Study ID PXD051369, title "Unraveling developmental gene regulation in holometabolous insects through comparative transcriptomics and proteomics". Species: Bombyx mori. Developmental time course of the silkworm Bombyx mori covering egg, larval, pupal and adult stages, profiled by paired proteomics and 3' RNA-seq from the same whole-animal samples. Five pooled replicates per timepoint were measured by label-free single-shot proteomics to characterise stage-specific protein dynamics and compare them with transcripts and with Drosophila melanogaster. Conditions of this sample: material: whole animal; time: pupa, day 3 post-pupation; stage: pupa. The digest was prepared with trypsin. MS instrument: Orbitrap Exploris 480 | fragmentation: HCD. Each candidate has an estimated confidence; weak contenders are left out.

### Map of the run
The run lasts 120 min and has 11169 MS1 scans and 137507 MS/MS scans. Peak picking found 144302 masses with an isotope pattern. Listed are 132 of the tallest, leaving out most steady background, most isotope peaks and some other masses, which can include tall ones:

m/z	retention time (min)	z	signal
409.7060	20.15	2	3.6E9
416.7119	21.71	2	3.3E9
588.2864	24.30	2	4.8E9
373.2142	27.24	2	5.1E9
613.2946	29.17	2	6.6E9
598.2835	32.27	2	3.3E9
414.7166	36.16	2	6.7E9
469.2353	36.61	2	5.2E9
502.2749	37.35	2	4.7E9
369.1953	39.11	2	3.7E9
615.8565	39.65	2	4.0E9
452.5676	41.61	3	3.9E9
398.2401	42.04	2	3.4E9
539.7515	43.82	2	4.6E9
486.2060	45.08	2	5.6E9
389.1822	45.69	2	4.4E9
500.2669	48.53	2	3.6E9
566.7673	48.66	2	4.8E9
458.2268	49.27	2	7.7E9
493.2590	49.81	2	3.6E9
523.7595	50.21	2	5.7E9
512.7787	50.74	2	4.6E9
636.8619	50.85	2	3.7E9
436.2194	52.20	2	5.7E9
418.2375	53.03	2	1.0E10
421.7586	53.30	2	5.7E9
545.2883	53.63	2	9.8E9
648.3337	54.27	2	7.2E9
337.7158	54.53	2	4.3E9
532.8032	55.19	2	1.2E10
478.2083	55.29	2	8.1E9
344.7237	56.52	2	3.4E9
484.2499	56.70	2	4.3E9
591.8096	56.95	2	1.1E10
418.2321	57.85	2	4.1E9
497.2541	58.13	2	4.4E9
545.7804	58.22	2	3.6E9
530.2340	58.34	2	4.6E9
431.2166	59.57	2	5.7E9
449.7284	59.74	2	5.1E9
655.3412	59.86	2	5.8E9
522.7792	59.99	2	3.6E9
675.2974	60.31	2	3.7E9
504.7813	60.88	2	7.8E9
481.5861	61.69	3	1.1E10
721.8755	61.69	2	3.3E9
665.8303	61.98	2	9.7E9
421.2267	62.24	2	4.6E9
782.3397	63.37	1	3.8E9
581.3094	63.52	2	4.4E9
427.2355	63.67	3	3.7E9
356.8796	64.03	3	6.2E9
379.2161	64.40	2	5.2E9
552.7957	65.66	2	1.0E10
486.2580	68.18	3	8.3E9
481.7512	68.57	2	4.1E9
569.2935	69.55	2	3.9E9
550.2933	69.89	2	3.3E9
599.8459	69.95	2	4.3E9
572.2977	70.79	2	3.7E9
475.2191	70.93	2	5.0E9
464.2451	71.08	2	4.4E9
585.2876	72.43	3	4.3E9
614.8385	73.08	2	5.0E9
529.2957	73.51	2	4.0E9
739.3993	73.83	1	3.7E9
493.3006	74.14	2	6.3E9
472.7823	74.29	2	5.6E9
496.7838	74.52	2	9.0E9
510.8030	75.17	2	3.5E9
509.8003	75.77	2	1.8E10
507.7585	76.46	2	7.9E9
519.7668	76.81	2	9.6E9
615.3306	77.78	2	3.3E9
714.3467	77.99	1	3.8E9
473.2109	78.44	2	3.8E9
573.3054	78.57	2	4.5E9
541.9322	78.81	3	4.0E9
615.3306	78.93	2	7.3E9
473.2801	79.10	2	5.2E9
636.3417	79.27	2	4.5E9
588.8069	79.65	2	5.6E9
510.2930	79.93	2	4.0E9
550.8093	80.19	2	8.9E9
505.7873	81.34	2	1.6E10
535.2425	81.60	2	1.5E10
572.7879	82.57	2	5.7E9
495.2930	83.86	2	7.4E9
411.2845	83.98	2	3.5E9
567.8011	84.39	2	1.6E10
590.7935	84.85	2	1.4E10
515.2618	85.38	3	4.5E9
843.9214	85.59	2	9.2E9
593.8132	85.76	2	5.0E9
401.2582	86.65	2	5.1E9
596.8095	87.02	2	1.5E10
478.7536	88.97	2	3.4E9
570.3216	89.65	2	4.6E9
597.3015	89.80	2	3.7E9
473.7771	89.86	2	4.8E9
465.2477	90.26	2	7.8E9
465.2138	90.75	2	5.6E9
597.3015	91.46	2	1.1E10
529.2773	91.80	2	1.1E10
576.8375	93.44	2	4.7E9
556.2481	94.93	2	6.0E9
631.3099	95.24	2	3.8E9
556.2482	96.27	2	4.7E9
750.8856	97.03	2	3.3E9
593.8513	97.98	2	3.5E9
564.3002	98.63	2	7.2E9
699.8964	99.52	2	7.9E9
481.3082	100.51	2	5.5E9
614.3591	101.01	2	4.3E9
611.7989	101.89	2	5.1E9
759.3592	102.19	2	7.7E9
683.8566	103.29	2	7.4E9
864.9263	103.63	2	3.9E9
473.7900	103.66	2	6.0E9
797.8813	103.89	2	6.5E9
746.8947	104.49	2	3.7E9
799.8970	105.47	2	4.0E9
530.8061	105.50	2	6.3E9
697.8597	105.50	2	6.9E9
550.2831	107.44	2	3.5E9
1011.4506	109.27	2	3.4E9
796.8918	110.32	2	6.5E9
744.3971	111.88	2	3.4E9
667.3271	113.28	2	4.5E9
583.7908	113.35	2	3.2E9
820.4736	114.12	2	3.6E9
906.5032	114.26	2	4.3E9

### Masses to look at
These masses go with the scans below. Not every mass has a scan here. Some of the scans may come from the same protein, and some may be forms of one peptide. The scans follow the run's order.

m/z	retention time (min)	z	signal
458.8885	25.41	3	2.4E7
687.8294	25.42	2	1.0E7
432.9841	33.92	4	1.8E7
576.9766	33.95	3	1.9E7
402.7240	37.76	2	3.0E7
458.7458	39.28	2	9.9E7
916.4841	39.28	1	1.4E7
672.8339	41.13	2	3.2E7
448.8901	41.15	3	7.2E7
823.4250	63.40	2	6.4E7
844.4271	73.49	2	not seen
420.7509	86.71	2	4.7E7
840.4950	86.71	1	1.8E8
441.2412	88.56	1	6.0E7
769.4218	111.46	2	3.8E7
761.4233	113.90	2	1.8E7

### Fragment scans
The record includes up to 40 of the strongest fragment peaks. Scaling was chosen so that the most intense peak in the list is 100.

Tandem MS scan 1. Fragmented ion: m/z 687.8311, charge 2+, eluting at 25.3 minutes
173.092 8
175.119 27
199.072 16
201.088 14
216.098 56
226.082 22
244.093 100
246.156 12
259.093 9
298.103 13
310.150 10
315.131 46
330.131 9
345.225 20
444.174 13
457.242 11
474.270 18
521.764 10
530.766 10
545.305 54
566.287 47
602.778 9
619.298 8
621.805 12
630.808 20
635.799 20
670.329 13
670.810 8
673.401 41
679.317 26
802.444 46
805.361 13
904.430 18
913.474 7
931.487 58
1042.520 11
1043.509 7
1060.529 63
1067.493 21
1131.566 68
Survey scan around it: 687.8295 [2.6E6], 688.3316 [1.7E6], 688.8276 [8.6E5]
Potential peptides:
  NEAEEEKAEVAR | confident, 99%
Protein: T-complex protein 1 subunit beta (Q2F6C2)
Marked peaks:
173.092 8 <internal EA-28>
175.119 27 <y1>
199.072 16 <n/a>
201.088 14 <internal EA>
216.098 56 <a2>
226.082 22 <b2-18>
244.093 100 <b2>
246.156 12 <y2>
259.093 9 <internal EE>
298.103 13 <b3-17>
310.150 10 <n/a>
315.131 46 <b3>
330.131 9 <internal EAE>
345.225 20 <y3>
444.174 13 <b4>
457.242 11 <y4-17>
474.270 18 <y4>
521.764 10 <y9-18^2>
530.766 10 <y9^2>
545.305 54 <y5>
566.287 47 <y10^2>
602.778 9 <n/a>
619.298 8 <n/a>
621.805 12 <y11-18^2>
630.808 20 <y11^2>
635.799 20 <n/a>
670.329 13 <n/a>
670.810 8 <n/a>
673.401 41 <y6>
679.317 26 <parent-17^2>
802.444 46 <y7>
805.361 13 <n/a>
904.430 18 <n/a>
913.474 7 <y8-18>
931.487 58 <y8>
1042.520 11 <y9-18>
1043.509 7 <y9-17>
1060.529 63 <y9>
1067.493 21 <n/a>
1131.566 68 <y10>

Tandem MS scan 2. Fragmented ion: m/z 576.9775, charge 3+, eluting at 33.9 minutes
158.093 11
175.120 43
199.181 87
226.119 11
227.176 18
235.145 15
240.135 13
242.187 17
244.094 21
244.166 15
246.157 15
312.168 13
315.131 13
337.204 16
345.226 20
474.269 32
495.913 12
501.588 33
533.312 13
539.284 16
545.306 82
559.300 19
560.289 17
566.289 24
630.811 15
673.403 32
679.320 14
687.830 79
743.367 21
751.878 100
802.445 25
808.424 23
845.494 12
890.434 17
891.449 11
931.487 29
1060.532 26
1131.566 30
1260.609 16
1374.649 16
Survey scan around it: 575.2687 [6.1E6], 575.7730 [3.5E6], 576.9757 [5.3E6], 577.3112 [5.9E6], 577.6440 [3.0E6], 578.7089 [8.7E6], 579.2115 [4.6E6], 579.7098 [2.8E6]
Against scan 1, the neutral mass is about 354.26 Da heavier. Shared peaks include scan 1's y5, y6, y7, y8, y9, y10, y10^2 and y11^2.
Potential peptides:
  ILKNEAEEEKAEVAR | confident, 99%
Protein: T-complex protein 1 subunit beta (Q2F6C2)
Marked peaks:
158.093 11 <y1-17>
175.120 43 <y1>
199.181 87 <a2>
226.119 11 <n/a>
227.176 18 <b2>
235.145 15 <n/a>
240.135 13 <n/a>
242.187 17 <internal LK>
244.094 21 <internal NE>
244.166 15 <n/a>
246.157 15 <y2>
312.168 13 <n/a>
315.131 13 <internal NEA>
337.204 16 <y6^2>
345.226 20 <y3>
474.269 32 <y4>
495.913 12 <n/a>
501.588 33 <y13^3>
533.312 13 <n/a>
539.284 16 <y14^3>
545.306 82 <y5>
559.300 19 <n/a>
560.289 17 <n/a>
566.289 24 <y10^2>
630.811 15 <y11^2>
673.403 32 <y6>
679.320 14 <y12-17^2>
687.830 79 <y12^2>
743.367 21 <y13-17^2>
751.878 100 <y13^2>
802.445 25 <y7>
808.424 23 <y14^2>
845.494 12 <n/a>
890.434 17 <n/a>
891.449 11 <n/a>
931.487 29 <y8>
1060.532 26 <y9>
1131.566 30 <y10>
1260.609 16 <y11>
1374.649 16 <y12>

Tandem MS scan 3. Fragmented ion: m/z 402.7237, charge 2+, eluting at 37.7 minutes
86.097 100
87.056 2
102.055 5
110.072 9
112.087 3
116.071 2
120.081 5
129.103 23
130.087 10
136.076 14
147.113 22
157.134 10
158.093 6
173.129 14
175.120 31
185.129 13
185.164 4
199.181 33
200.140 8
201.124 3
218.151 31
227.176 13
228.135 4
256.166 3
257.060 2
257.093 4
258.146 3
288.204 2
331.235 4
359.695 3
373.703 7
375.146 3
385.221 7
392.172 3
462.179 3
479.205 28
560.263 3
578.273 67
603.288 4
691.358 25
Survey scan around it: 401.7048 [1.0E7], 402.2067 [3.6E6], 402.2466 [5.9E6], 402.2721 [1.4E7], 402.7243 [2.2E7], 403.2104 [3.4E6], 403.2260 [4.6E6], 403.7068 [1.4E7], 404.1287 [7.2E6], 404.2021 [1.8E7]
Potential peptides:
  ILVSC[+57.0215]GR | confident, 98%
Protein: T-complex protein 1 subunit beta (Q2F6C2)
Marked peaks:
86.097 100 <imm(L/I)>
87.056 2 <n/a>
102.055 5 <n/a>
110.072 9 <n/a>
112.087 3 <imm(R-17)>
116.071 2 <n/a>
120.081 5 <n/a>
129.103 23 <n/a>
130.087 10 <n/a>
136.076 14 <n/a>
147.113 22 <n/a>
157.134 10 <n/a>
158.093 6 <y1-17>
173.129 14 <n/a>
175.120 31 <y1>
185.129 13 <n/a>
185.164 4 <n/a>
199.181 33 <a2>
200.140 8 <n/a>
201.124 3 <n/a>
218.151 31 <n/a>
227.176 13 <b2>
228.135 4 <n/a>
256.166 3 <n/a>
257.060 2 <n/a>
257.093 4 <n/a>
258.146 3 <n/a>
288.204 2 <n/a>
331.235 4 <n/a>
359.695 3 <n/a>
373.703 7 <n/a>
375.146 3 <y3-17>
385.221 7 <n/a>
392.172 3 <y3>
462.179 3 <y4-17>
479.205 28 <y4>
560.263 3 <y5-18>
578.273 67 <y5>
603.288 4 <n/a>
691.358 25 <y6>

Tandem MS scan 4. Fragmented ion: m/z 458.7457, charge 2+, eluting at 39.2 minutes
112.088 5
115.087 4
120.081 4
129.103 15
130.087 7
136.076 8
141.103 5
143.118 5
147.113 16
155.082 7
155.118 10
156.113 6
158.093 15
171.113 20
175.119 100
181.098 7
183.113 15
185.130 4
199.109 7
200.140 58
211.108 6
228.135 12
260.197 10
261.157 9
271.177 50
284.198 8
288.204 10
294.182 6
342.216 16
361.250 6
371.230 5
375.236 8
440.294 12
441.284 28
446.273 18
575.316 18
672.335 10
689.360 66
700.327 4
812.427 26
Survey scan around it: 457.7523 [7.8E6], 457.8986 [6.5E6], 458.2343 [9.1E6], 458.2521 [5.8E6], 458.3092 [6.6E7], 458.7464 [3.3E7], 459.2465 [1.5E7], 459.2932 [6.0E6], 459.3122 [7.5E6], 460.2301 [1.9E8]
Potential peptides:
  NLNEASLR | confident, 99%
Protein: T-complex protein 1 subunit beta (Q2F6C2)
Marked peaks:
112.088 5 <imm(R-17)>
115.087 4 <n/a>
120.081 4 <n/a>
129.103 15 <n/a>
130.087 7 <n/a>
136.076 8 <n/a>
141.103 5 <n/a>
143.118 5 <n/a>
147.113 16 <n/a>
155.082 7 <n/a>
155.118 10 <n/a>
156.113 6 <n/a>
158.093 15 <y1-17>
171.113 20 <n/a>
175.119 100 <y1>
181.098 7 <n/a>
183.113 15 <n/a>
185.130 4 <n/a>
199.109 7 <n/a>
200.140 58 <a2>
211.108 6 <b2-17>
228.135 12 <b2>
260.197 10 <n/a>
261.157 9 <n/a>
271.177 50 <y2-17>
284.198 8 <n/a>
288.204 10 <y2>
294.182 6 <n/a>
342.216 16 <n/a>
361.250 6 <n/a>
371.230 5 <n/a>
375.236 8 <y3>
440.294 12 <n/a>
441.284 28 <n/a>
446.273 18 <y4>
575.316 18 <y5>
672.335 10 <y6-17>
689.360 66 <y6>
700.327 4 <n/a>
812.427 26 <n/a>

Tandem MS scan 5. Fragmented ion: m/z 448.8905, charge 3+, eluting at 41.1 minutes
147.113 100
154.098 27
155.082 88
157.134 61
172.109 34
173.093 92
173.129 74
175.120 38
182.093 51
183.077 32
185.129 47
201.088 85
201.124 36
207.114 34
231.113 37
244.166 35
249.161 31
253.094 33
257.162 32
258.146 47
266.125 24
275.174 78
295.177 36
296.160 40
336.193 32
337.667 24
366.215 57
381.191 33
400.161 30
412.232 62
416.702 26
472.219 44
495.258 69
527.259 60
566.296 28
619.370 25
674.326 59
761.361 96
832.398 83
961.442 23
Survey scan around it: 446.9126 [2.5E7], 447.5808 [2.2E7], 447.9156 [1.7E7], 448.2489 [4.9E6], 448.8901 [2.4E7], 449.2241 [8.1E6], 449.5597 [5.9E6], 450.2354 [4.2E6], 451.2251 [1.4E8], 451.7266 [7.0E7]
Potential peptides:
  QALAEASFDHQK | confident, 99%
Protein: T-complex protein 1 subunit beta (Q2F6C2)
Marked peaks:
147.113 100 <y1>
154.098 27 <n/a>
155.082 88 <n/a>
157.134 61 <internal AL-28>
172.109 34 <a2>
173.093 92 <internal AE-28>
173.129 74 <n/a>
175.120 38 <n/a>
182.093 51 <b2-18>
183.077 32 <b2-17>
185.129 47 <internal AL>
201.088 85 <internal AE>
201.124 36 <n/a>
207.114 34 <n/a>
231.113 37 <n/a>
244.166 35 <n/a>
249.161 31 <n/a>
253.094 33 <internal DH>
257.162 32 <y2-18>
258.146 47 <y2-17>
266.125 24 <internal HQ>
275.174 78 <y2>
295.177 36 <b3-18>
296.160 40 <b3-17>
336.193 32 <n/a>
337.667 24 <y5^2>
366.215 57 <b4-18>
381.191 33 <n/a>
400.161 30 <internal FDH>
412.232 62 <y3>
416.702 26 <y7^2>
472.219 44 <y8-18^2>
495.258 69 <b5-18>
527.259 60 <y4>
566.296 28 <b6-18>
619.370 25 <n/a>
674.326 59 <y5>
761.361 96 <y6>
832.398 83 <y7>
961.442 23 <y8>

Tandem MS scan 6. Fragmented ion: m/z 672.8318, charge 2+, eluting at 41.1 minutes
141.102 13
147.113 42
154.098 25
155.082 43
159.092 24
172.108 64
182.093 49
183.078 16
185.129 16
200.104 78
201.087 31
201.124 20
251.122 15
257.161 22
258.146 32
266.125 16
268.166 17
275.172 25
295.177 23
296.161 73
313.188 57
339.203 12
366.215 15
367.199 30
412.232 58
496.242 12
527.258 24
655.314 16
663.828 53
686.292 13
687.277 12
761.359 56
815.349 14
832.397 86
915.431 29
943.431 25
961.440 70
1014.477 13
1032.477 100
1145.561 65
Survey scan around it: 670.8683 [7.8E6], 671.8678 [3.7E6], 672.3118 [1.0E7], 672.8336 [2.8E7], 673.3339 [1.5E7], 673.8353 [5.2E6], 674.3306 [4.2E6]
Same neutral mass as scan 5, at another charge and at about the same time. Shared peaks include scan 5's y1, y2, y3, y4, y6, y7 and y8.
Potential peptides:
  QALAEASFDHQK | confident, 99%
Protein: T-complex protein 1 subunit beta (Q2F6C2)
Marked peaks:
141.102 13 <n/a>
147.113 42 <y1>
154.098 25 <n/a>
155.082 43 <n/a>
159.092 24 <n/a>
172.108 64 <a2>
182.093 49 <b2-18>
183.078 16 <b2-17>
185.129 16 <internal AL>
200.104 78 <b2>
201.087 31 <internal AE>
201.124 20 <n/a>
251.122 15 <n/a>
257.161 22 <y2-18>
258.146 32 <y2-17>
266.125 16 <internal HQ>
268.166 17 <n/a>
275.172 25 <y2>
295.177 23 <b3-18>
296.161 73 <b3-17>
313.188 57 <b3>
339.203 12 <n/a>
366.215 15 <b4-18>
367.199 30 <b4-17>
412.232 58 <y3>
496.242 12 <b5-17>
527.258 24 <y4>
655.314 16 <n/a>
663.828 53 <parent-18^2>
686.292 13 <n/a>
687.277 12 <n/a>
761.359 56 <y6>
815.349 14 <n/a>
832.397 86 <y7>
915.431 29 <b9-18>
943.431 25 <y8-18>
961.440 70 <y8>
1014.477 13 <n/a>
1032.477 100 <y9>
1145.561 65 <y10>

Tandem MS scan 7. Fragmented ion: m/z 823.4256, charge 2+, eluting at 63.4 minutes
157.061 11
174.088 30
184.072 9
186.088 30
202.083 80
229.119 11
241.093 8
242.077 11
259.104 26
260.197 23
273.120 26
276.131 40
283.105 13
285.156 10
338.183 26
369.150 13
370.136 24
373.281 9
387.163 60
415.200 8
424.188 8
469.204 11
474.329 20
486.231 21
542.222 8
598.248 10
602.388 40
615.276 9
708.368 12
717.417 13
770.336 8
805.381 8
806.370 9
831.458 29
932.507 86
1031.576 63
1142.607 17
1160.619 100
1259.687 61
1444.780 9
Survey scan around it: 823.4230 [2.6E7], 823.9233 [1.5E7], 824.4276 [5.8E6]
Potential peptides:
  NSGQVEVTNDGATILK | confident, 99%
Protein: T-complex protein 1 subunit beta (Q2F6C2)
Marked peaks:
157.061 11 <n/a>
174.088 30 <a2>
184.072 9 <b2-18>
186.088 30 <internal GQ>
202.083 80 <b2>
229.119 11 <internal VE>
241.093 8 <b3-18>
242.077 11 <b3-17>
259.104 26 <b3>
260.197 23 <y2>
273.120 26 <internal SGQ>
276.131 40 <n/a>
283.105 13 <n/a>
285.156 10 <internal GQV>
338.183 26 <n/a>
369.150 13 <b4-18>
370.136 24 <b4-17>
373.281 9 <y3>
387.163 60 <b4>
415.200 8 <n/a>
424.188 8 <n/a>
469.204 11 <b5-17>
474.329 20 <y4>
486.231 21 <b5>
542.222 8 <n/a>
598.248 10 <b6-17>
602.388 40 <y6>
615.276 9 <b6>
708.368 12 <n/a>
717.417 13 <y7>
770.336 8 <n/a>
805.381 8 <n/a>
806.370 9 <n/a>
831.458 29 <y8>
932.507 86 <y9>
1031.576 63 <y10>
1142.607 17 <y11-18>
1160.619 100 <y11>
1259.687 61 <y12>
1444.780 9 <y14>

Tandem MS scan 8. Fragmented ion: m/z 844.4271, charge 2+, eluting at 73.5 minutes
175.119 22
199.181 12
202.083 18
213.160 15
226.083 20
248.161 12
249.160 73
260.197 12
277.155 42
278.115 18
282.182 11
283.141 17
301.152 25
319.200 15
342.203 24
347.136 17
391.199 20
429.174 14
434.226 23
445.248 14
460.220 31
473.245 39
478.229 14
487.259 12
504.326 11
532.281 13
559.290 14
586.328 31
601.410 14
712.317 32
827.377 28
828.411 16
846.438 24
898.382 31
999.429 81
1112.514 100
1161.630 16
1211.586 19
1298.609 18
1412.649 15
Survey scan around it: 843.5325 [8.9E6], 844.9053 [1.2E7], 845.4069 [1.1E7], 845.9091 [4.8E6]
Potential peptides:
  [+42.0106]-NSGQVEVTNDGATILK | unlikely, 35%
  LYNSILTGDYDSAVR selected as M+1 | unlikely, 10%
More than one sequence is compatible with the scan.
Protein: T-complex protein 1 subunit beta (Q2F6C2), if the peptide is right
Marked peaks, taking the likeliest candidate:
175.119 22 <n/a>
199.181 12 <n/a>
202.083 18 <n/a>
213.160 15 <n/a>
226.083 20 <b2-18>
248.161 12 <n/a>
249.160 73 <n/a>
260.197 12 <y2>
277.155 42 <n/a>
278.115 18 <n/a>
282.182 11 <n/a>
283.141 17 <n/a>
301.152 25 <n/a>
319.200 15 <n/a>
342.203 24 <n/a>
347.136 17 <n/a>
391.199 20 <n/a>
429.174 14 <b4>
434.226 23 <n/a>
445.248 14 <n/a>
460.220 31 <n/a>
473.245 39 <n/a>
478.229 14 <n/a>
487.259 12 <n/a>
504.326 11 <n/a>
532.281 13 <n/a>
559.290 14 <n/a>
586.328 31 <n/a>
601.410 14 <n/a>
712.317 32 <n/a>
827.377 28 <n/a>
828.411 16 <n/a>
846.438 24 <n/a>
898.382 31 <n/a>
999.429 81 <n/a>
1112.514 100 <n/a>
1161.630 16 <n/a>
1211.586 19 <n/a>
1298.609 18 <n/a>
1412.649 15 <n/a>

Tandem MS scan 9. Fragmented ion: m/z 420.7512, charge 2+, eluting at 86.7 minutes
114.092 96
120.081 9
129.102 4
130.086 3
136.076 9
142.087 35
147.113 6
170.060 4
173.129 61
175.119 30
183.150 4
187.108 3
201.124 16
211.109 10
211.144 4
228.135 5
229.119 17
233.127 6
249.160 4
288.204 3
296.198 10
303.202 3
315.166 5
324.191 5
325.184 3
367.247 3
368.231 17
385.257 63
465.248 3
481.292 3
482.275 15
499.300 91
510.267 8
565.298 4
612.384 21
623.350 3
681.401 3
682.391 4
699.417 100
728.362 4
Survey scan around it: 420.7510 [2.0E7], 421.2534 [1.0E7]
Potential peptides:
  [+42.0106]-VSLNPIR | confident, 99%
Protein: T-complex protein 1 subunit beta (Q2F6C2)
Marked peaks:
114.092 96 <a1>
120.081 9 <n/a>
129.102 4 <n/a>
130.086 3 <n/a>
136.076 9 <n/a>
142.087 35 <b1>
147.113 6 <n/a>
170.060 4 <n/a>
173.129 61 <n/a>
175.119 30 <y1>
183.150 4 <internal PI-28>
187.108 3 <n/a>
201.124 16 <a2>
211.109 10 <b2-18>
211.144 4 <internal PI>
228.135 5 <internal LN>
229.119 17 <b2>
233.127 6 <n/a>
249.160 4 <n/a>
288.204 3 <y2>
296.198 10 <n/a>
303.202 3 <n/a>
315.166 5 <internal SLN>
324.191 5 <b3-18>
325.184 3 <n/a>
367.247 3 <y3-18>
368.231 17 <y3-17>
385.257 63 <y3>
465.248 3 <n/a>
481.292 3 <y4-18>
482.275 15 <y4-17>
499.300 91 <y4>
510.267 8 <n/a>
565.298 4 <n/a>
612.384 21 <y5>
623.350 3 <n/a>
681.401 3 <y6-18>
682.391 4 <y6-17>
699.417 100 <y6>
728.362 4 <n/a>

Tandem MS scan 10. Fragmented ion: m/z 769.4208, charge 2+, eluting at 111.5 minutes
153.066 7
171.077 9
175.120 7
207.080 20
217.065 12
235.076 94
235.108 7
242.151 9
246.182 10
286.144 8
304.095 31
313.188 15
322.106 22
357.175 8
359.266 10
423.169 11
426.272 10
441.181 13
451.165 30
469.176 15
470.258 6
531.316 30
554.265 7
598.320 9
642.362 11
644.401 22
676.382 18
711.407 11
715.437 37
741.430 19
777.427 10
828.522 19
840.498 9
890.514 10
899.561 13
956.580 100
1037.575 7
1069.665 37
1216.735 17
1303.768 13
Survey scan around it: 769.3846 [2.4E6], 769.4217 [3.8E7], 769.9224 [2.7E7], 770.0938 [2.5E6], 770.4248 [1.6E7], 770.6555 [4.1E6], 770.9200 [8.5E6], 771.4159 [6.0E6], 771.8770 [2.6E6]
Potential peptides:
  M[+15.9949]SSFIGAIAIGDLVK | confident, 99%
Protein: T-complex protein 1 subunit beta (Q2F6C2)
Marked peaks:
153.066 7 <n/a>
171.077 9 <b2-64>
175.120 7 <n/a>
207.080 20 <a2>
217.065 12 <b2-18>
235.076 94 <b2>
235.108 7 <internal SF>
242.151 9 <internal IGA>
246.182 10 <y2>
286.144 8 <n/a>
304.095 31 <b3-18>
313.188 15 <internal GAIA>
322.106 22 <b3>
357.175 8 <n/a>
359.266 10 <y3>
423.169 11 <n/a>
426.272 10 <n/a>
441.181 13 <a4>
451.165 30 <b4-18>
469.176 15 <b4>
470.258 6 <n/a>
531.316 30 <y5>
554.265 7 <n/a>
598.320 9 <n/a>
642.362 11 <n/a>
644.401 22 <y6>
676.382 18 <n/a>
711.407 11 <n/a>
715.437 37 <y7>
741.430 19 <n/a>
777.427 10 <n/a>
828.522 19 <y8>
840.498 9 <n/a>
890.514 10 <n/a>
899.561 13 <y9>
956.580 100 <y10>
1037.575 7 <n/a>
1069.665 37 <y11>
1216.735 17 <y12>
1303.768 13 <y13>

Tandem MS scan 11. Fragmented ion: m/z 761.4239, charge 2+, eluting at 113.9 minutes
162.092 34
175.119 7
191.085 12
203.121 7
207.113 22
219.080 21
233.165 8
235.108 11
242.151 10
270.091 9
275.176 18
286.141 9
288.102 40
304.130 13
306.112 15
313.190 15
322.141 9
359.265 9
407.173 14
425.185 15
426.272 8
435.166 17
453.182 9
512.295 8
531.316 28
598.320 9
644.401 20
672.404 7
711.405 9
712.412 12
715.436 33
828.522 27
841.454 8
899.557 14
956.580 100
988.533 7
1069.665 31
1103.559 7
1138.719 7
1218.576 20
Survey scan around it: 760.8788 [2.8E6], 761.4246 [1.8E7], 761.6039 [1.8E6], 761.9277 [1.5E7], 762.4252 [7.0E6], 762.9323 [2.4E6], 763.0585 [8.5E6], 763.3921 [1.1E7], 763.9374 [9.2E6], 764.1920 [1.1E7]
Compared with scan 10, this peptide measures about 15.99 Da lighter. Recurring here: that scan's y3, y5, y6, y7, y8, y9, y10 and y11. Moved by the same mass: that scan's b2 to 219.080, b3 to 306.112, b4 to 453.182.
Potential peptides:
  MSSFIGAIAIGDLVK | confident, 99%
Protein: T-complex protein 1 subunit beta (Q2F6C2)
Marked peaks:
162.092 34 <n/a>
175.119 7 <n/a>
191.085 12 <a2>
203.121 7 <n/a>
207.113 22 <internal SF-28>
219.080 21 <b2>
233.165 8 <n/a>
235.108 11 <internal SF>
242.151 10 <internal IGA>
270.091 9 <n/a>
275.176 18 <n/a>
286.141 9 <internal IGD>
288.102 40 <b3-18>
304.130 13 <internal SSF-18>
306.112 15 <b3>
313.190 15 <internal GAIA>
322.141 9 <internal SSF>
359.265 9 <y3>
407.173 14 <n/a>
425.185 15 <a4>
426.272 8 <n/a>
435.166 17 <n/a>
453.182 9 <b4>
512.295 8 <n/a>
531.316 28 <y5>
598.320 9 <n/a>
644.401 20 <y6>
672.404 7 <n/a>
711.405 9 <n/a>
712.412 12 <n/a>
715.436 33 <y7>
828.522 27 <y8>
841.454 8 <n/a>
899.557 14 <y9>
956.580 100 <y10>
988.533 7 <n/a>
1069.665 31 <y11>
1103.559 7 <n/a>
1138.719 7 <n/a>
1218.576 20 <n/a>

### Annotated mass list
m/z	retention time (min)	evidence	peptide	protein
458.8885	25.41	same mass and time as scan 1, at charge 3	NEAEEEKAEVAR	T-complex protein 1 subunit beta (Q2F6C2)
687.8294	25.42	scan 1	NEAEEEKAEVAR	T-complex protein 1 subunit beta (Q2F6C2)
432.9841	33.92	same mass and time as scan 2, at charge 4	ILKNEAEEEKAEVAR	T-complex protein 1 subunit beta (Q2F6C2)
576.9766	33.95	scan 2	ILKNEAEEEKAEVAR	T-complex protein 1 subunit beta (Q2F6C2)
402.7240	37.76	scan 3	ILVSC[+57.0215]GR	T-complex protein 1 subunit beta (Q2F6C2)
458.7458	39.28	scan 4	NLNEASLR	T-complex protein 1 subunit beta (Q2F6C2)
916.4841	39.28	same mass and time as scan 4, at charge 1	NLNEASLR	T-complex protein 1 subunit beta (Q2F6C2)
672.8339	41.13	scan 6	QALAEASFDHQK	T-complex protein 1 subunit beta (Q2F6C2)
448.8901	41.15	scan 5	QALAEASFDHQK	T-complex protein 1 subunit beta (Q2F6C2)
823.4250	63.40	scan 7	NSGQVEVTNDGATILK	T-complex protein 1 subunit beta (Q2F6C2)
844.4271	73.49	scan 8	[+42.0106]-NSGQVEVTNDGATILK (only a guess)	T-complex protein 1 subunit beta (Q2F6C2), if the peptide is right
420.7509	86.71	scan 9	[+42.0106]-VSLNPIR	T-complex protein 1 subunit beta (Q2F6C2)
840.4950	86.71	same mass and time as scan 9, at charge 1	[+42.0106]-VSLNPIR	T-complex protein 1 subunit beta (Q2F6C2)
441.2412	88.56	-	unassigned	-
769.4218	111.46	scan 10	M[+15.9949]SSFIGAIAIGDLVK	T-complex protein 1 subunit beta (Q2F6C2)
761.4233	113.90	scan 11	MSSFIGAIAIGDLVK	T-complex protein 1 subunit beta (Q2F6C2)

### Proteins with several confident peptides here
- Scans 1, 2, 3, 4, 5, 6, 7, 9, 10 and 11: 8 peptides of T-complex protein 1 subunit beta (Q2F6C2). These scans cover residues 2-38, 49-71 and 138-157 of its 536 residues. Scan 8 may belong here too.